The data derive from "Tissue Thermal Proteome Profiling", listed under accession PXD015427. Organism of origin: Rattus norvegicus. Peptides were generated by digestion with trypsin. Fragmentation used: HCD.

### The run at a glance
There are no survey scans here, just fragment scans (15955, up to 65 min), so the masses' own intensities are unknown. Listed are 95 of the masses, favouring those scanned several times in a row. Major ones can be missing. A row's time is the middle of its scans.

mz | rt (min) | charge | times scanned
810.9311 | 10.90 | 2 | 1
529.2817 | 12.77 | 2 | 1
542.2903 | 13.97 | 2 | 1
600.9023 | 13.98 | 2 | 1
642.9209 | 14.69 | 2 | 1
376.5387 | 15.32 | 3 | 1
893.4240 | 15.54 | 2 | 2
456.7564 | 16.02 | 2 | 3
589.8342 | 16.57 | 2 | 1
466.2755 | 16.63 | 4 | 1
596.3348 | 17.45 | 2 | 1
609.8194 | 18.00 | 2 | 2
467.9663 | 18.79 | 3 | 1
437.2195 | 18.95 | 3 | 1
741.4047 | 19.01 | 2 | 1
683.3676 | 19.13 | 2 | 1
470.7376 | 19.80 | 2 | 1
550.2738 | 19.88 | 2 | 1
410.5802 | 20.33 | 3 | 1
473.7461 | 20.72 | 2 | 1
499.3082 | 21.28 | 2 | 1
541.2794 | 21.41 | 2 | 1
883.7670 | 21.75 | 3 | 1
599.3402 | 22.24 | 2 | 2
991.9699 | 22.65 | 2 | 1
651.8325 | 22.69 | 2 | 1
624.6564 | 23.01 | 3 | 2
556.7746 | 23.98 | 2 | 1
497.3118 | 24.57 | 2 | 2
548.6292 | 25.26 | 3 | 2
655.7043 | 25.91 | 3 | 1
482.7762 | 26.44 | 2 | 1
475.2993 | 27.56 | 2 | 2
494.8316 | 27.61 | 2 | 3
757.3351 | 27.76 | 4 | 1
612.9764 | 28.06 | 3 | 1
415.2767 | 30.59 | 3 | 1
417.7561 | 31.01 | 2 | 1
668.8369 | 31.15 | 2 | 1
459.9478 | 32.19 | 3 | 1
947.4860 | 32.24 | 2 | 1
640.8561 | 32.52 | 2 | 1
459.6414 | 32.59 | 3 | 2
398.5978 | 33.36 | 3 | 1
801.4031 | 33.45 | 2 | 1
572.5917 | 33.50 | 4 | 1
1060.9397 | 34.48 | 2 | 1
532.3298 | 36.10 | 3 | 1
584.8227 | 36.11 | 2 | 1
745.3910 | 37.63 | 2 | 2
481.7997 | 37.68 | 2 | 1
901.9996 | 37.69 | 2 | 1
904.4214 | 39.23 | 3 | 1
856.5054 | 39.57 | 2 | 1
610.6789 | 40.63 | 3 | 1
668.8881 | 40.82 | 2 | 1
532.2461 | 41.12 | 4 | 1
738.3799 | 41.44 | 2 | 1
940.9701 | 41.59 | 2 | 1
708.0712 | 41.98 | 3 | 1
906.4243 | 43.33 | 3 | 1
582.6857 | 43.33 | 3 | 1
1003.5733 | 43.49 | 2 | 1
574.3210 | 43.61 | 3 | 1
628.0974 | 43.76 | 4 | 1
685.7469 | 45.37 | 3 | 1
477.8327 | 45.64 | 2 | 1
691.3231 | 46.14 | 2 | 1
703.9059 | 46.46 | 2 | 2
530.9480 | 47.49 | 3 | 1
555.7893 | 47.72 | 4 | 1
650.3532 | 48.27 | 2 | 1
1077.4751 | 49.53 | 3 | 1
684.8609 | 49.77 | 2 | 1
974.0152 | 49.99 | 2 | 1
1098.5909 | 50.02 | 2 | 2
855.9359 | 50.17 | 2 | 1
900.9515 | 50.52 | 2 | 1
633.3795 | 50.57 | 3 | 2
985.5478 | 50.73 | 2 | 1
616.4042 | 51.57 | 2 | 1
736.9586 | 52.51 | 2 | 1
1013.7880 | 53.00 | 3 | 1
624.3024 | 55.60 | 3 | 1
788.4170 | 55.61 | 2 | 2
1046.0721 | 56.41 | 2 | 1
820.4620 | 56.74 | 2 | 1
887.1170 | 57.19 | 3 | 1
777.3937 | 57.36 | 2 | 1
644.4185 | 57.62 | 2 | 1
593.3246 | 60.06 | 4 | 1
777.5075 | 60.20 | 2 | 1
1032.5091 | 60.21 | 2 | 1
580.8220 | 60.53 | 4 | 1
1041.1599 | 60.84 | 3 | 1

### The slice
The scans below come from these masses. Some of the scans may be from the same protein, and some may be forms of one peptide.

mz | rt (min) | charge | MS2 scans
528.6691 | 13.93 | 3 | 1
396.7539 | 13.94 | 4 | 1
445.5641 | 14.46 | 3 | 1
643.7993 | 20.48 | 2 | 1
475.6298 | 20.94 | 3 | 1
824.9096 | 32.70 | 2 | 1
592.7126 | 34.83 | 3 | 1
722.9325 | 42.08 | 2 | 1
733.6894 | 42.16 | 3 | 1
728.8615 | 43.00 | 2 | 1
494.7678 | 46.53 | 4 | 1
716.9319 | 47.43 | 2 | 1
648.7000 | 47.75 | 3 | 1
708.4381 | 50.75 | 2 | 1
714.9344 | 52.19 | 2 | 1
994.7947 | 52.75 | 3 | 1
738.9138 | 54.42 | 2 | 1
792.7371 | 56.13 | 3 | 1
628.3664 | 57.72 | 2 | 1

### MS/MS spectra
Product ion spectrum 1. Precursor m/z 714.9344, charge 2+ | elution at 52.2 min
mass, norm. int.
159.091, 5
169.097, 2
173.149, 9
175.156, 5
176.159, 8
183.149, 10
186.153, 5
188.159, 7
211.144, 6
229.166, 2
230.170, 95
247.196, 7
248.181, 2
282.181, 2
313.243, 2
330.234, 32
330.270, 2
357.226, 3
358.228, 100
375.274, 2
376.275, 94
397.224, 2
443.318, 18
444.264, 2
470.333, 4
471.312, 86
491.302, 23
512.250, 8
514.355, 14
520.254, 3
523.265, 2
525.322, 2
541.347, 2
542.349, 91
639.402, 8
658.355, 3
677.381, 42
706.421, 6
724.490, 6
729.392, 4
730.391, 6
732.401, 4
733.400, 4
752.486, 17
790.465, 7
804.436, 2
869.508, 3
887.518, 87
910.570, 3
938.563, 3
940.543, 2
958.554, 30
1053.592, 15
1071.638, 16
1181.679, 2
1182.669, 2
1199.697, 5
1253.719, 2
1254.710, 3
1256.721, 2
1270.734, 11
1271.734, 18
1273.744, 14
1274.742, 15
Fragment ions: 159.09 [imm(W)]; 169.10 [int(AP)]; 183.15 [int(PI-CO)]; 211.14 [int(PI)]; 230.17 [cleaved tag]; 282.18 [int(LAP)]; 330.23 [a1]; 358.23 [b1]; 376.28 [y1]; 397.22 [int(PIW)]; 443.32 [a2]; 444.26 [y5++]; 471.31 [b2]; 491.30 [y2]; 512.25 [int(PIWD)]; 514.36 [a3]; 525.32 [b3-NH3]; 542.35 [b3]; 639.40 [b4]; 677.38 [y3]; 706.42 [p-NH3++]; 724.49 [a5]; 752.49 [b5]; 790.47 [y4]; 869.51 [y5-H2O]; 887.52 [y5]; 910.57 [a6]; 938.56 [b6]; 940.54 [y6-H2O]; 958.55 [y6]; 1053.59 [b7]; 1071.64 [y7]
Best match: (+229.16)-QLAPIWDK(+229.16) - secure, 99%

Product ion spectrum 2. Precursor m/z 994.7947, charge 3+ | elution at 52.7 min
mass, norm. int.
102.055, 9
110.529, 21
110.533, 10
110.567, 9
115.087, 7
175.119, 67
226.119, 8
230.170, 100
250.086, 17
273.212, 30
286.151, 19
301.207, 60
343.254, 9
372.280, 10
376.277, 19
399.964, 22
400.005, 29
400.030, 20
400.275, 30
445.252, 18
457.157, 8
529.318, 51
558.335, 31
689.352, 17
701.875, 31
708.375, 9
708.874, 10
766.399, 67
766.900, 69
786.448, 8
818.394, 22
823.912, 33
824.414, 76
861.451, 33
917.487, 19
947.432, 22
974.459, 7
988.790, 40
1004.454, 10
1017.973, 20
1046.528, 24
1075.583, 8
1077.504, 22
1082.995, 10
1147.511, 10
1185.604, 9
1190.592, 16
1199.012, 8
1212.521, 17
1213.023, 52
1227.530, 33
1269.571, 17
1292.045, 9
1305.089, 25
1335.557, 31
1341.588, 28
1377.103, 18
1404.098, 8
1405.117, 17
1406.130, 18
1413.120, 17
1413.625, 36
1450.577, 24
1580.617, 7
Fragment ions: 102.06 [imm(E)]; 175.12 [y1]; 230.17 [cleaved tag]; 273.21 [a1]; 286.15 [y2-NH3]; 301.21 [b1]; 372.28 [a2]; 400.28 [b2]; 445.25 [y4]; 529.32 [b3]; 558.34 [y5]; 689.35 [b4]; 701.88 [y12++]; 766.40 [y13++]; 766.90 [y13++ M+1]; 786.45 [y7]; 818.39 [b5]; 823.91 [y14++]; 824.41 [y14++ M+1]; 917.49 [y8]; 947.43 [b6]; 988.79 [p-NH3+++]; 1004.45 [b7]; 1017.97 [y18++]; 1046.53 [y9]; 1185.60 [y10-NH3]; 1212.52 [b19++]; 1213.02 [b19++ M+1]; 1335.56 [b10]; 1450.58 [b11]
Best match: (+229.16)-AVEC(+57.02)EEGSEDDESLREMVELAAQR picked at isotope +1 - probable, 90%

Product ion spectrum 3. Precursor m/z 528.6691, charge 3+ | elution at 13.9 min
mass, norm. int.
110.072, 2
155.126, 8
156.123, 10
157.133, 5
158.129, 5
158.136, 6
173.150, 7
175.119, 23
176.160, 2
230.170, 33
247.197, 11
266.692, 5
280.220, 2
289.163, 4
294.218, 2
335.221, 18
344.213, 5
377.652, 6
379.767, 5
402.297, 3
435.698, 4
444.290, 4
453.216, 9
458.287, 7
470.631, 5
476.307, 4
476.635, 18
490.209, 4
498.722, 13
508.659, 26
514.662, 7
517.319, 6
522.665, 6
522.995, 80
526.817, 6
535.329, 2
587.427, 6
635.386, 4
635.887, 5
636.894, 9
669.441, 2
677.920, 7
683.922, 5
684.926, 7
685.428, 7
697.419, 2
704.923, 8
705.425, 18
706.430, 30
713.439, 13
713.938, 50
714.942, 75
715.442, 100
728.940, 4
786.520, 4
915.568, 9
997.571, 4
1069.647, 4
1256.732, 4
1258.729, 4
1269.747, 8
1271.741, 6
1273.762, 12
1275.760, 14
Fragment ions: 110.07 [imm(H)]; 175.12 [y1]; 230.17 [cleaved tag]; 266.69 [y2++]; 294.22 [b1++]; 335.22 [y3++]; 458.29 [b4++]; 522.67 [p-H2O+++]; 523.00 [p-NH3+++]; 526.82 [b5++]; 587.43 [b1]; 669.44 [y3]; 786.52 [b3]; 915.57 [b4]; 997.57 [y6]
Best match: (+229.16)-K(+229.16)AQEHK(+229.16)R - secure, 98%

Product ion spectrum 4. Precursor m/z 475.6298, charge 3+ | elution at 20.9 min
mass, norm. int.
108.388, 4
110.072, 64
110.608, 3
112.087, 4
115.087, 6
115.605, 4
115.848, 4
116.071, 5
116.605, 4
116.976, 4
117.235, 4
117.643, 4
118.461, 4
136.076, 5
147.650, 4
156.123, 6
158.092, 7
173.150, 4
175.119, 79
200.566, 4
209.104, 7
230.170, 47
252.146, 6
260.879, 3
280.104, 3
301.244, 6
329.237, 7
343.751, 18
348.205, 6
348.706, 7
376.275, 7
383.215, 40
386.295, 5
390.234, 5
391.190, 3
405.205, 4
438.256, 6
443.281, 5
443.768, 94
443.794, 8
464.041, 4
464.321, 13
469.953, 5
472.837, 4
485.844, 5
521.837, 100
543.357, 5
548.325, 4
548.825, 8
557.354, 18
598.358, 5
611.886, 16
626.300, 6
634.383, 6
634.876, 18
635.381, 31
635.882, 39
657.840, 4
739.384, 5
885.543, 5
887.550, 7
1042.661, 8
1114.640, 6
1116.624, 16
Fragment ions: 110.07 [imm(H)]; 112.09 [imm(R-NH3)]; 158.09 [y1-NH3]; 175.12 [y1]; 209.10 [int(AH)]; 230.17 [cleaved tag]; 301.24 [a1]; 329.24 [b1]; 343.75 [b2++]; 383.22 [y3]; 464.32 [b4++]; 469.95 [p-NH3+++]; 521.84 [b5++]; 548.83 [y7++]; 557.35 [b6++]; 626.30 [y5]; 739.38 [y6]; 1042.66 [b5]
Best match: (+229.16)-VK(+229.16)IQDAHR - secure, 99%

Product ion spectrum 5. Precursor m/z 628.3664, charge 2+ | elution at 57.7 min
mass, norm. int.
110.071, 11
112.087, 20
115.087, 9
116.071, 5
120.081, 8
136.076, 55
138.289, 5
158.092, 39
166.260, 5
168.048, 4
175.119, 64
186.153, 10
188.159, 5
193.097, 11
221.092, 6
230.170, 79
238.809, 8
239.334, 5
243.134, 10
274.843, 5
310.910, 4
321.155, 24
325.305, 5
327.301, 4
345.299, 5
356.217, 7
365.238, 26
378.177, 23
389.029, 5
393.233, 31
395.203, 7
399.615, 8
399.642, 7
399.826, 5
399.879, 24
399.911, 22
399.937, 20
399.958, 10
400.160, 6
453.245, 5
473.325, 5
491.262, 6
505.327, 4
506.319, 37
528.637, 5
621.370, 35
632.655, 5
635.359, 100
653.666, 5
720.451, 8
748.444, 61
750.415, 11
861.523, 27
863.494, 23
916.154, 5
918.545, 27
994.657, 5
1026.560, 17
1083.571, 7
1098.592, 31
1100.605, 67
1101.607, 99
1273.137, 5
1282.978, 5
Fragment ions: 112.09 [imm(R-NH3)]; 136.08 [imm(Y)]; 158.09 [y1-NH3]; 175.12 [y1]; 193.10 [int(GY-CO)]; 221.09 [int(GY)]; 230.17 [cleaved tag]; 243.13 [int(LE)]; 321.16 [y2-NH3]; 356.22 [int(LEL)]; 365.24 [a1]; 378.18 [y3-NH3]; 393.23 [b1]; 395.20 [y3]; 491.26 [y4-NH3]; 506.32 [b2]; 621.37 [y5]; 635.36 [b3]; 720.45 [a4]; 748.44 [b4]; 750.42 [y6]; 861.52 [b5]; 863.49 [y7]; 918.55 [b6]
Best match: (+229.16)-YLELLGYR - secure, 99%

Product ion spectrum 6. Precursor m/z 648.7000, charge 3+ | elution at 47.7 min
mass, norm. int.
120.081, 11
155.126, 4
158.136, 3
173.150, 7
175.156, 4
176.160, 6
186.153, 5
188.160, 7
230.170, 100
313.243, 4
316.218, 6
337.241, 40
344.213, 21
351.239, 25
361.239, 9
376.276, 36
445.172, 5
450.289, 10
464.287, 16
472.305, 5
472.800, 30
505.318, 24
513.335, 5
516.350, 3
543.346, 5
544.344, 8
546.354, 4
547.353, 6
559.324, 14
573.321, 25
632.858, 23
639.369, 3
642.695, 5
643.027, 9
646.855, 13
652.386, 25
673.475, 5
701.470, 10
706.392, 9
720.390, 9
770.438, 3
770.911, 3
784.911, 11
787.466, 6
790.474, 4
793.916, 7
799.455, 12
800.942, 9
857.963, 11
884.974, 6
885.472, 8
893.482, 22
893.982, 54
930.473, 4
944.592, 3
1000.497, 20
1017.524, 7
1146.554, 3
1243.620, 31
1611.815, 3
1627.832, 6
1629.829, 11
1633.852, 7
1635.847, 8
Fragment ions: 120.08 [imm(F)]; 230.17 [cleaved tag]; 316.22 [a1]; 344.21 [b1]; 351.24 [b2++]; 376.28 [y1]; 445.17 [int(PEW(+31.99))]; 464.29 [b4++]; 505.32 [y2]; 573.32 [b5++]; 642.70 [p-H2O+++]; 643.03 [p-NH3+++]; 646.86 [b6++]; 652.39 [y3]; 673.48 [a2]; 701.47 [b2]; 720.39 [b7++]; 784.91 [b8++]; 799.46 [y4]; 800.94 [y8++]; 1000.50 [y5-NH3]; 1017.52 [y5]; 1243.62 [y7]
Best match: (+229.16)-NK(+229.16)PEW(+31.99)FFEK(+229.16) - probable, 90%

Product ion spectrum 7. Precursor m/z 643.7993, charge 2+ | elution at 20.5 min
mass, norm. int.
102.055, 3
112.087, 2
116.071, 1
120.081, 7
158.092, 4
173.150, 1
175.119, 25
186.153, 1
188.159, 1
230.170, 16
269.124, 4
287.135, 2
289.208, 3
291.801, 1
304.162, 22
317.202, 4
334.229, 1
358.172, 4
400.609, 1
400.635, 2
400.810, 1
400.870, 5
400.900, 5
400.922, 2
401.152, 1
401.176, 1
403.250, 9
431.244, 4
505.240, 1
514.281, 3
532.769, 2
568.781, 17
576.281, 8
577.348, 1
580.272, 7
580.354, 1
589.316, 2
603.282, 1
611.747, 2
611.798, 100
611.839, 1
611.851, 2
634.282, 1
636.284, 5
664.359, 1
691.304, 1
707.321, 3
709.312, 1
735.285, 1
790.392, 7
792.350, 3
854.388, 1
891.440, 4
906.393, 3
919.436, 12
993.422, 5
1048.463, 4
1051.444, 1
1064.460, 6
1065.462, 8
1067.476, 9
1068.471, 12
Fragment ions: 102.06 [imm(E)]; 112.09 [imm(R-NH3)]; 120.08 [imm(F)]; 158.09 [y1-NH3]; 175.12 [y1]; 230.17 [cleaved tag]; 287.14 [y2-NH3]; 289.21 [a1]; 304.16 [y2]; 317.20 [b1]; 403.25 [a2]; 431.24 [b2]; 514.28 [b3-CH4SO]; 580.27 [y4]; 611.80 [p-CH4SO++]; 691.30 [y5-H2O]; 707.32 [b4]; 709.31 [y5]; 790.39 [b5-CH4SO]; 792.35 [y6-CH4SO]; 854.39 [b5]; 906.39 [y7-CH4SO]; 919.44 [b6-CH4SO]
Best match: (+229.16)-SNM(+15.99)EFEER - secure, 99%

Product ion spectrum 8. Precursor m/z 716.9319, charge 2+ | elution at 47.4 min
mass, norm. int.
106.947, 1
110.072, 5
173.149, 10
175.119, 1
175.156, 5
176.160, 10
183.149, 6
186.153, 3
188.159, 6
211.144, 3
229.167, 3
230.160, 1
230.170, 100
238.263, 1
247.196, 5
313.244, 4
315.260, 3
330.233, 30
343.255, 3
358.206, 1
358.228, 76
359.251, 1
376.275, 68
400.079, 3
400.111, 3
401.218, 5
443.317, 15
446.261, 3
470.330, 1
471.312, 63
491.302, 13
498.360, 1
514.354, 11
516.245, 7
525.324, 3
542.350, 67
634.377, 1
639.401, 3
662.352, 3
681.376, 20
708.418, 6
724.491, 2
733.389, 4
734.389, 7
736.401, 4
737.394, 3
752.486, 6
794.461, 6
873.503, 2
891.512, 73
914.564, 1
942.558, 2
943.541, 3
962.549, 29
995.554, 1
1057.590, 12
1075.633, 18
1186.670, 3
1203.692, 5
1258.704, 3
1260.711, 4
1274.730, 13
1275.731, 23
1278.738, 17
Relative to scan 1, this peptide measures about 4.00 Da heavier. Recurring here: that scan's b1, b2, b3, b4, b5, y1 and y2. Moved by the same mass: that scan's b6 to 942.56, b7 to 1057.59, y3 to 681.38, y4 to 794.46, y5 to 891.51.
Fragment ions: 183.15 [int(PI-CO)]; 211.14 [int(PI)]; 230.17 [cleaved tag]; 330.23 [a1]; 358.23 [b1]; 359.25 [y1-NH3]; 376.28 [y1]; 401.22 [int(PIW(+3.99))]; 443.32 [a2]; 446.26 [y5++]; 471.31 [b2]; 491.30 [y2]; 514.35 [a3]; 516.25 [int(PIW(+3.99)D)]; 525.32 [b3-NH3]; 542.35 [b3]; 639.40 [b4]; 681.38 [y3]; 708.42 [p-NH3++]; 724.49 [a5]; 752.49 [b5]; 794.46 [y4]; 873.50 [y5-H2O]; 891.51 [y5]; 914.56 [a6]; 942.56 [b6]; 962.55 [y6]; 1057.59 [b7]; 1075.63 [y7]
Best match: (+229.16)-QLAPIW(+3.99)DK(+229.16) - probable, 90%

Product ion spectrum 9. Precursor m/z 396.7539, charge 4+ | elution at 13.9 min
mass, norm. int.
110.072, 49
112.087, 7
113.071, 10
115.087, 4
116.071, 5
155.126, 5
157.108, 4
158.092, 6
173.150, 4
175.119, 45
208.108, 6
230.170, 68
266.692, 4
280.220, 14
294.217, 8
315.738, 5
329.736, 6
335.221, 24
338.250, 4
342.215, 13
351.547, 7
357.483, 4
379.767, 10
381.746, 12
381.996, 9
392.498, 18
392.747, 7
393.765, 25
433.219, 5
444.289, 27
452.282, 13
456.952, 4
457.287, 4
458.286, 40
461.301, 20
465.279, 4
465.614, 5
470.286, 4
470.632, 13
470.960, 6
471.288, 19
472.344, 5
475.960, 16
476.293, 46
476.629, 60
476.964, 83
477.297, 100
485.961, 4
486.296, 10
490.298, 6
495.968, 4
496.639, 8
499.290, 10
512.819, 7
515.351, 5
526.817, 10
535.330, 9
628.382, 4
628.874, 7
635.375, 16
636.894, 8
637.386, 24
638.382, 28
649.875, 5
Same neutral mass as scan 3, in a different charge state and at about the same time. Shared peaks include scan 3's b1++, b4++, b5++, y1, y2++ and y3++.
Fragment ions: 110.07 [imm(H)]; 112.09 [imm(R-NH3)]; 157.11 [y1-H2O]; 158.09 [y1-NH3]; 175.12 [y1]; 230.17 [cleaved tag]; 266.69 [y2++]; 294.22 [b1++]; 329.74 [b2++]; 335.22 [y3++]; 351.55 [b5+++]; 392.50 [p-NH3++++]; 392.75 [p-NH3++++ M+1]; 393.77 [b3++]; 458.29 [b4++]; 470.63 [b6+++]; 499.29 [y6++]; 515.35 [y2-NH3]; 526.82 [b5++]
Best match: (+229.16)-K(+229.16)AQEHK(+229.16)R - secure, 99%

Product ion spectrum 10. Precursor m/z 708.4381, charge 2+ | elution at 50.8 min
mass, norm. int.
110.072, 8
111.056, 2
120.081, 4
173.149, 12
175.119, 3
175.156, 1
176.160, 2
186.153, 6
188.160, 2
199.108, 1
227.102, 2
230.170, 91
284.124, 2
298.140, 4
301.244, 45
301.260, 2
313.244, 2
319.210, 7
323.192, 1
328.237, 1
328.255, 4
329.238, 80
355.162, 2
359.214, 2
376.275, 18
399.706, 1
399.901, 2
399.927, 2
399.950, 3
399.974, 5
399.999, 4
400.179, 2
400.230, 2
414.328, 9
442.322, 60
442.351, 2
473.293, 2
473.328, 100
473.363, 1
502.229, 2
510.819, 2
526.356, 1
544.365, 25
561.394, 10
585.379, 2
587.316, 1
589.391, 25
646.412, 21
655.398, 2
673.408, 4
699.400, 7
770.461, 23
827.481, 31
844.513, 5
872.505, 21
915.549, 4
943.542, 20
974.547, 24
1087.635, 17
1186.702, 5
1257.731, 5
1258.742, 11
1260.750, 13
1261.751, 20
Fragment ions: 120.08 [imm(F)]; 199.11 [int(PE-CO)]; 227.10 [int(PE)]; 230.17 [cleaved tag]; 284.12 [int(GPE)]; 298.14 [int(PEA)]; 301.24 [a1]; 329.24 [b1]; 355.16 [int(GPEA)]; 376.28 [y1]; 414.33 [a2]; 442.32 [b2]; 473.33 [y2]; 526.36 [y3-H2O]; 544.37 [y3]; 561.39 [a3]; 589.39 [b3]; 646.41 [b4]; 655.40 [y4-H2O]; 673.41 [y4]; 770.46 [y5]; 827.48 [y6]; 844.51 [a6]; 872.51 [b6]; 915.55 [a7]; 943.54 [b7]; 974.55 [y7]; 1087.64 [y8]
Best match: (+229.16)-VLFGPEAPK(+229.16) - secure, 99%

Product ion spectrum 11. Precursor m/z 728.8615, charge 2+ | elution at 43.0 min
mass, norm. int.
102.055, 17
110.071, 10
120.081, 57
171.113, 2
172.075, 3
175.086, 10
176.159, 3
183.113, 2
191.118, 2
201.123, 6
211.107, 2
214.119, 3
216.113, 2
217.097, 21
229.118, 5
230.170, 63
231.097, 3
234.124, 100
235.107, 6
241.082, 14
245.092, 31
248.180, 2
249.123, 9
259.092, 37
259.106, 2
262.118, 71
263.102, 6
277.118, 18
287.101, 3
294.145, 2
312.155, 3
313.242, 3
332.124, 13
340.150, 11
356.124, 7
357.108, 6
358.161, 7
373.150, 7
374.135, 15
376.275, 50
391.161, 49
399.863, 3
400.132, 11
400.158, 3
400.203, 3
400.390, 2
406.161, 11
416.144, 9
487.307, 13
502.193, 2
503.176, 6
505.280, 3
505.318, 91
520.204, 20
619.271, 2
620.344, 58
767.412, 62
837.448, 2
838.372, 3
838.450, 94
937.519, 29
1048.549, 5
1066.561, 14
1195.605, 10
Fragment ions: 102.06 [imm(E)]; 120.08 [imm(F)]; 171.11 [int(VA)]; 201.12 [int(EV-CO)]; 211.11 [int(EV-H2O)]; 229.12 [int(EV)]; 230.17 [cleaved tag]; 231.10 [int(EE-CO)]; 234.12 [a2]; 235.11 [int(FD-CO)]; 241.08 [int(EE-H2O)]; 245.09 [b2-NH3]; 249.12 [int(FE-CO)]; 259.09 [int(EE)]; 259.11 [int(FE-H2O)]; 262.12 [b2]; 263.10 [int(FD)]; 277.12 [int(FE)]; 340.15 [int(EEV-H2O)]; 358.16 [int(EEV)]; 373.15 [b3-H2O]; 374.14 [b3-NH3]; 376.28 [y1]; 391.16 [b3]; 406.16 [int(FEE)]; 487.31 [y2-H2O]; 502.19 [b4-H2O]; 503.18 [b4-NH3]; 505.32 [y2]; 520.20 [b4]; 619.27 [b5]; 620.34 [y3]; 767.41 [y4]; 838.45 [y5]; 937.52 [y6]; 1048.55 [y7-H2O]; 1066.56 [y7]; 1195.61 [y8]
Best match: NFEEVAFDEK(+229.16) - secure, 99%

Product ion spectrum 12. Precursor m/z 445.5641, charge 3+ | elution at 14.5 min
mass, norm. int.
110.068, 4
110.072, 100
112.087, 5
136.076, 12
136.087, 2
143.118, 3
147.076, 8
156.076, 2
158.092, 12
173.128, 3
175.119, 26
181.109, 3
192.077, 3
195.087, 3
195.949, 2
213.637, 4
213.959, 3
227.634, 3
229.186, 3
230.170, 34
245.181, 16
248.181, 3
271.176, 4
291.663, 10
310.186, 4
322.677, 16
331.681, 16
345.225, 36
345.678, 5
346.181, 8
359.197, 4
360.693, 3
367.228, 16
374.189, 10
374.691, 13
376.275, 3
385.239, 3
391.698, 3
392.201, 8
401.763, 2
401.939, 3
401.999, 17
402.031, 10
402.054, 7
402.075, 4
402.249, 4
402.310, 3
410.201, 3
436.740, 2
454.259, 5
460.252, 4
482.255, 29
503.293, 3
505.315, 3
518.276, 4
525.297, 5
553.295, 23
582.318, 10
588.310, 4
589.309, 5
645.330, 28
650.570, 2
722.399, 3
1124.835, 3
Fragment ions: no assignments
Best match: unassigned

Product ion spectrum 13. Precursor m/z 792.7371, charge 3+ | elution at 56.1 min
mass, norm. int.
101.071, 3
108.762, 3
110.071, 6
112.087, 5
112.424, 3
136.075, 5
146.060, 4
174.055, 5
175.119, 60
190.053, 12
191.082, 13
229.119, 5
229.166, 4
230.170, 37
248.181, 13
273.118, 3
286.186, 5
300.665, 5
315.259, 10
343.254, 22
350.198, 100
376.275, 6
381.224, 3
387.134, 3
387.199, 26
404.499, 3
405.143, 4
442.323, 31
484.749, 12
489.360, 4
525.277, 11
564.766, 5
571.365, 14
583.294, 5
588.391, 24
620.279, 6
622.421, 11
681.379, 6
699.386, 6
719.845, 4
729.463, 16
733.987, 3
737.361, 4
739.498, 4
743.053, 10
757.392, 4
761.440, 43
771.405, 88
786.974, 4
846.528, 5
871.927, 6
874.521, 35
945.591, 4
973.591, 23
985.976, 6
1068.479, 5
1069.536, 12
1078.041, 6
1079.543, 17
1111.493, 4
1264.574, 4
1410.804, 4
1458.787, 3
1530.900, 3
Fragment ions: 101.07 [imm(Q)]; 112.09 [imm(R-NH3)]; 175.12 [y1]; 229.12 [int(VE)]; 230.17 [cleaved tag]; 273.12 [y2-NH3]; 300.67 [y5++]; 315.26 [a1]; 343.25 [b1]; 350.20 [y6++]; 387.20 [y3]; 442.32 [b2]; 484.75 [y9++]; 525.28 [int(PDVGR)]; 564.77 [y10++]; 571.37 [b3]; 583.29 [y5-NH3]; 620.28 [y11-NH3++]; 681.38 [y6-H2O]; 699.39 [y6]; 761.44 [b4]; 771.41 [p-CH4SO+++]; 846.53 [a5]; 874.52 [b5]; 945.59 [a6]; 973.59 [b6]; 1111.49 [y10-NH3]
Best match: (+229.16)-LVEW(+3.99)IVM(+15.99)QC(+57.02)GPDVGRPDR - probable, 90%

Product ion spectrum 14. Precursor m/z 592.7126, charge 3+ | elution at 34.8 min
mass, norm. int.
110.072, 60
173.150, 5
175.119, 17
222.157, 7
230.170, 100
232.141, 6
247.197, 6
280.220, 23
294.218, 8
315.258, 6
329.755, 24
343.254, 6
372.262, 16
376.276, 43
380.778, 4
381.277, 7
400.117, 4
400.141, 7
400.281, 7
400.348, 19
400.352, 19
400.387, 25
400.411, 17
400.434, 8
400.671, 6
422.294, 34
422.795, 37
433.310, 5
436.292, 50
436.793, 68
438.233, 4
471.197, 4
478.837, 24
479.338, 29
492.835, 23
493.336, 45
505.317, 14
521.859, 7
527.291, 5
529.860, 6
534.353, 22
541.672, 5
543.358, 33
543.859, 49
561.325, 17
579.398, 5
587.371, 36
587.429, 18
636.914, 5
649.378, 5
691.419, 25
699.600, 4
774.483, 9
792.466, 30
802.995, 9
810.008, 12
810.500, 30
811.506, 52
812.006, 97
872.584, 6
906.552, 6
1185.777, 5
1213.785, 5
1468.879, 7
Fragment ions: 230.17 [cleaved tag]; 294.22 [b1++]; 372.26 [b3++]; 376.28 [y1]; 436.29 [b4++]; 492.84 [b5++]; 505.32 [y2]; 534.35 [b6-H2O++]; 543.36 [b6++]; 587.43 [b1]; 691.42 [y4]; 792.47 [y5]
Best match: (+229.16)-K(+229.16)VGQITVSEK(+229.16) - secure, 99%

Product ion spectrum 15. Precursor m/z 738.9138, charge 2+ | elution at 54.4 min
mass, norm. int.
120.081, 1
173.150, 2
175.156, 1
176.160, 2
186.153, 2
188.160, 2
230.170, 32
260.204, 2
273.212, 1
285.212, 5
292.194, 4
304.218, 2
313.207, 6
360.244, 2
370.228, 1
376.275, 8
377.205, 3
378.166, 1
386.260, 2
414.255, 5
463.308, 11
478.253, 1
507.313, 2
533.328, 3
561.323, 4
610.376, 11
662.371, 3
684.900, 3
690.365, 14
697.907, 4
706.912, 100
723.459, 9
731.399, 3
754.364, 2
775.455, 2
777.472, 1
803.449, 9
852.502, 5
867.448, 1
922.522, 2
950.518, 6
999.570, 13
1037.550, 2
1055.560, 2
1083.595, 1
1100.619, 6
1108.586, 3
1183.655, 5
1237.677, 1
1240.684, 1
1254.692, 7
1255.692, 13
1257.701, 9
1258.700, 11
Fragment ions: 120.08 [imm(F)]; 230.17 [cleaved tag]; 376.28 [y1]; 377.21 [b1]; 378.17 [int(TFE)]; 414.26 [b2-CH4SO]; 463.31 [y2]; 478.25 [b2]; 561.32 [b3-CH4SO]; 610.38 [y3]; 690.37 [b4-CH4SO]; 706.91 [p-CH4SO++]; 723.46 [y4]; 754.36 [b4]; 803.45 [b5-CH4SO]; 852.50 [y5]; 867.45 [b5]; 950.52 [b6-CH4SO]; 999.57 [y6]; 1037.55 [b7-CH4SO]; 1083.60 [y7-NH3]; 1100.62 [y7]
Best match: (+229.16)-M(+15.99)TFELFSK(+229.16) - secure, 99%

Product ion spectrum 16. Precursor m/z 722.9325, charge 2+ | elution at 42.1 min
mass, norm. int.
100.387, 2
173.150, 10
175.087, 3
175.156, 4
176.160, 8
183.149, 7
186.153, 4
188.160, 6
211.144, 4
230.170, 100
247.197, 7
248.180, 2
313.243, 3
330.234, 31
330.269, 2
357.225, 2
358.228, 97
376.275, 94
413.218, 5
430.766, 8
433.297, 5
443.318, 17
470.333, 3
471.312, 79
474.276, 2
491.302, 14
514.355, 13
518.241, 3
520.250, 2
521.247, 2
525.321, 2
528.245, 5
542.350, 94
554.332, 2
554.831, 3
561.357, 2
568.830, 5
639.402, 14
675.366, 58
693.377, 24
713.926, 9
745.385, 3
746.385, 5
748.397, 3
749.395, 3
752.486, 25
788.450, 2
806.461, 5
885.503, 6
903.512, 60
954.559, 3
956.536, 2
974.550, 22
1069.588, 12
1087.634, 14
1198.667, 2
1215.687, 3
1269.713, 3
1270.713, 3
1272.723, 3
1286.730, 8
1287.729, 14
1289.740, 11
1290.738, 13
Against scan 1, this peptide measures about 16.00 Da heavier. Shared peaks include scan 1's b1, b2, b3, b4, b5, y1 and y2. Shifted by that mass: scan 1's b6 to 954.56, b7 to 1069.59, y3 to 693.38, y4 to 806.46, y5 to 903.51.
Fragment ions: 183.15 [int(PI-CO)]; 211.14 [int(PI)]; 230.17 [cleaved tag]; 330.23 [a1]; 358.23 [b1]; 376.28 [y1]; 413.22 [int(PIW(+15.99))]; 443.32 [a2]; 471.31 [b2]; 474.28 [y2-NH3]; 491.30 [y2]; 514.36 [a3]; 525.32 [b3-NH3]; 528.25 [int(PIW(+15.99)D)]; 542.35 [b3]; 639.40 [b4]; 675.37 [y3-H2O]; 693.38 [y3]; 713.93 [p-H2O++]; 752.49 [b5]; 788.45 [y4-H2O]; 806.46 [y4]; 885.50 [y5-H2O]; 903.51 [y5]; 954.56 [b6]; 956.54 [y6-H2O]; 974.55 [y6]; 1069.59 [b7]; 1087.63 [y7]
Best match: (+229.16)-QLAPIW(+15.99)DK(+229.16) - probable, 90%

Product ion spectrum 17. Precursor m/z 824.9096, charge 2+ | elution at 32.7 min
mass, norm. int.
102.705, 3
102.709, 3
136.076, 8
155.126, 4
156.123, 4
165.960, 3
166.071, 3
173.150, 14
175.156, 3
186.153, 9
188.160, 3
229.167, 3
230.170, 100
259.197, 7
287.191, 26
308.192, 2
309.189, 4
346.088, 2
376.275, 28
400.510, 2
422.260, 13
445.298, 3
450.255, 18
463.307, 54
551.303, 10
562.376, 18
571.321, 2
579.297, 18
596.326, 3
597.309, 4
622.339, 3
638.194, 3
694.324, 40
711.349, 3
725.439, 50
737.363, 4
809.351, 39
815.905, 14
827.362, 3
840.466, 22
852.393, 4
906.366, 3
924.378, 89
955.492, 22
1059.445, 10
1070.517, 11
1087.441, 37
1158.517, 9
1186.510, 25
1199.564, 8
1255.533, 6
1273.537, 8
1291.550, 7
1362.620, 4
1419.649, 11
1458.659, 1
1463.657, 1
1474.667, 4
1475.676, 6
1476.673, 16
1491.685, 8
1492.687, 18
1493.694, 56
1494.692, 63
Fragment ions: 136.08 [imm(Y)]; 230.17 [cleaved tag]; 259.20 [a1]; 287.19 [b1]; 346.09 [int(DDD)]; 376.28 [y1]; 422.26 [a2]; 445.30 [y2-H2O]; 450.26 [b2]; 463.31 [y2]; 551.30 [a3]; 562.38 [y3]; 579.30 [b3]; 694.32 [b4]; 725.44 [y4]; 809.35 [b5]; 815.91 [p-H2O++]; 840.47 [y5]; 906.37 [b6-H2O]; 924.38 [b6]; 955.49 [y6]; 1059.45 [a7]; 1070.52 [y7]; 1087.44 [b7]; 1158.52 [a8]; 1186.51 [b8]; 1199.56 [y8]; 1255.53 [b9-H2O]; 1273.54 [b9]; 1362.62 [y9]
Best match: (+229.16)-GYEDDDYVSK(+229.16) - secure, 99%

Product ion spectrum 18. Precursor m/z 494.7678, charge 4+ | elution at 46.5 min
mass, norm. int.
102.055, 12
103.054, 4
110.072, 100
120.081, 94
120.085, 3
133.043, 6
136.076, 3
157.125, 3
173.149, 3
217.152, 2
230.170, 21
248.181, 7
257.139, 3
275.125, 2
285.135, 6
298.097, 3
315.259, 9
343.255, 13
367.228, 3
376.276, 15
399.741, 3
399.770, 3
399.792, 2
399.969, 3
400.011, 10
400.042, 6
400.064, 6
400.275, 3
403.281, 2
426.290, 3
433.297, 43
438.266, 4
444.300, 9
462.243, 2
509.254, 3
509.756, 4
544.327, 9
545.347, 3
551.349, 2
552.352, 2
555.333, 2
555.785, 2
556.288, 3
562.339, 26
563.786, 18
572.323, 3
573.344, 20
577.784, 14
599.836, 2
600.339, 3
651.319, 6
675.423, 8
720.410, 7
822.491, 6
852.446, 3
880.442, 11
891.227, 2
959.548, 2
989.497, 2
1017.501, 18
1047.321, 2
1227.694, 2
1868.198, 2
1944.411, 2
Fragment ions: 102.06 [imm(E)]; 110.07 [imm(H)]; 120.08 [imm(F)]; 133.04 [imm(C(cam))]; 217.15 [y2++]; 230.17 [cleaved tag]; 257.14 [int(HF-CO)]; 275.13 [int(HH)]; 285.14 [int(HF)]; 298.10 [int(C(+57.02)H)]; 315.26 [a1]; 343.26 [b1]; 376.28 [y1]; 426.29 [b2-H2O]; 433.30 [y2]; 444.30 [b2]; 509.25 [b6++]; 509.76 [b6++ M+1]; 544.33 [y3-H2O]; 545.35 [a3]; 555.33 [b3-H2O]; 562.34 [y3]; 573.34 [b3]; 577.78 [b7++]; 651.32 [b8++]; 675.42 [y4]; 720.41 [b4]; 822.49 [y5]; 852.45 [a5]; 880.44 [b5]; 959.55 [y6]; 1017.50 [b6]
Best match: (+229.16)-ITQ(+0.98)FC(+57.02)HHFLEGK(+229.16) - secure, 99%

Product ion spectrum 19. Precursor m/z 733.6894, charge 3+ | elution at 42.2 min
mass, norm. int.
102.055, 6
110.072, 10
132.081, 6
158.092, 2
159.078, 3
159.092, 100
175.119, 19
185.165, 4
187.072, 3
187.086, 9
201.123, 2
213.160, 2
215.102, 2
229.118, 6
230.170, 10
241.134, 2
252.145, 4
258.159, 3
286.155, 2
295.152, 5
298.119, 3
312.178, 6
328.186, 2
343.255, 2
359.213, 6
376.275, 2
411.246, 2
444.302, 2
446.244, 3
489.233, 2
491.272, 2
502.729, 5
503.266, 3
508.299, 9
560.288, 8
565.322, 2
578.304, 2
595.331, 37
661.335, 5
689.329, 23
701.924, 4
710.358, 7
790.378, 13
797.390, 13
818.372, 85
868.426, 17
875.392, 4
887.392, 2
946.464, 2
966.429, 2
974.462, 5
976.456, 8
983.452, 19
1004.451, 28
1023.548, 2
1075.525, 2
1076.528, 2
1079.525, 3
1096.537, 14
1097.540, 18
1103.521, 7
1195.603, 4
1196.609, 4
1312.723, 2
Fragment ions: 102.06 [imm(E)]; 110.07 [imm(H)]; 158.09 [y1-NH3]; 159.08 [int(AS)]; 159.09 [imm(W)]; 175.12 [y1]; 185.17 [int(VL-CO)]; 187.07 [int(GE)]; 201.12 [int(LD-CO)]; 213.16 [int(VL)]; 229.12 [int(LD)]; 230.17 [cleaved tag]; 258.16 [int(WV-CO)]; 286.16 [int(WV)]; 295.15 [y2-NH3]; 312.18 [y2]; 328.19 [int(VLD)]; 359.21 [b1]; 411.25 [y3]; 446.24 [b2]; 491.27 [y4-NH3]; 503.27 [b3]; 508.30 [y4]; 560.29 [b4]; 578.30 [y5-NH3]; 595.33 [y5]; 661.34 [a5]; 689.33 [b5]; 710.36 [y6]; 790.38 [a6]; 797.39 [y7]; 818.37 [b6]; 868.43 [y8]; 966.43 [y9-NH3]; 976.46 [a7]; 983.45 [y9]; 1004.45 [b7]; 1075.53 [a8]; 1076.53 [a8 M+1]; 1096.54 [y10]; 1097.54 [y10 M+1]; 1103.52 [b8]; 1195.60 [y11]; 1196.61 [y11 M+1]
Best match: (+229.16)-ESGGEEWVLDASDSPVHR - secure, 99%

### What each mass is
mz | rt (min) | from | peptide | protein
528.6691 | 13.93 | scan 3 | (+229.16)-K(+229.16)AQEHK(+229.16)R | Tagln
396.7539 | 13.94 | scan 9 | (+229.16)-K(+229.16)AQEHK(+229.16)R | Tagln
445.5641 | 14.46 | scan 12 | unknown | -
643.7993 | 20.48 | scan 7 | (+229.16)-SNM(+15.99)EFEER | Hmg20a
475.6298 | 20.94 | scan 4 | (+229.16)-VK(+229.16)IQDAHR | Wdr1
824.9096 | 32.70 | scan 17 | (+229.16)-GYEDDDYVSK(+229.16) | Ccnh
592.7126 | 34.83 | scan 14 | (+229.16)-K(+229.16)VGQITVSEK(+229.16) | Myo9b
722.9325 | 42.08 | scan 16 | (+229.16)-QLAPIW(+15.99)DK(+229.16) | P4hb
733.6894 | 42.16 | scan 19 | (+229.16)-ESGGEEWVLDASDSPVHR | Myo9b
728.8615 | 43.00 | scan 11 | NFEEVAFDEK(+229.16) | P4hb
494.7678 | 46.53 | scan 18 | (+229.16)-ITQ(+0.98)FC(+57.02)HHFLEGK(+229.16) | P4hb
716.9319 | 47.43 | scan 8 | (+229.16)-QLAPIW(+3.99)DK(+229.16) | P4hb
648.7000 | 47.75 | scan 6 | (+229.16)-NK(+229.16)PEW(+31.99)FFEK(+229.16) | Gsto1
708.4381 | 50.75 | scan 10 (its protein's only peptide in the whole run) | (+229.16)-VLFGPEAPK(+229.16) | Smarca2 (rests on one peptide)
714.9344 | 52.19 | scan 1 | (+229.16)-QLAPIWDK(+229.16) | P4hb
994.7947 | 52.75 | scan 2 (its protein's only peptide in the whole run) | (+229.16)-AVEC(+57.02)EEGSEDDESLREMVELAAQR picked at isotope +1 | Cpsf3 (rests on one peptide)
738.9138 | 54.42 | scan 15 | (+229.16)-M(+15.99)TFELFSK(+229.16) | Gsto1
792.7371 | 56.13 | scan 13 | (+229.16)-LVEW(+3.99)IVM(+15.99)QC(+57.02)GPDVGRPDR | Tagln
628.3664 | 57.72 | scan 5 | (+229.16)-YLELLGYR | Sec31a

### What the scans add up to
- Scans 1, 8, 11, 16 and 18: 3 peptides of Protein disulfide-isomerase (P4hb, P04785). These scans cover residues 341-352, 378-387 and 404-411 of its 509 residues.
- Scans 3, 9 and 13: 2 peptides of Transgelin (Tagln, P31232). These scans cover residues 30-47 and 155-161 of its 201 residues.
- Scans 6 and 15: 2 peptides of Glutathione S-transferase omega-1 (Gsto1, Q9Z339). These scans cover residues 58-66 and 115-122 of its 241 residues.
- Scans 14 and 19: 2 peptides of Unconventional myosin-IXb (Myo9b, Q63358). These scans cover residues 70-87 and 1448-1457 of its 1980 residues.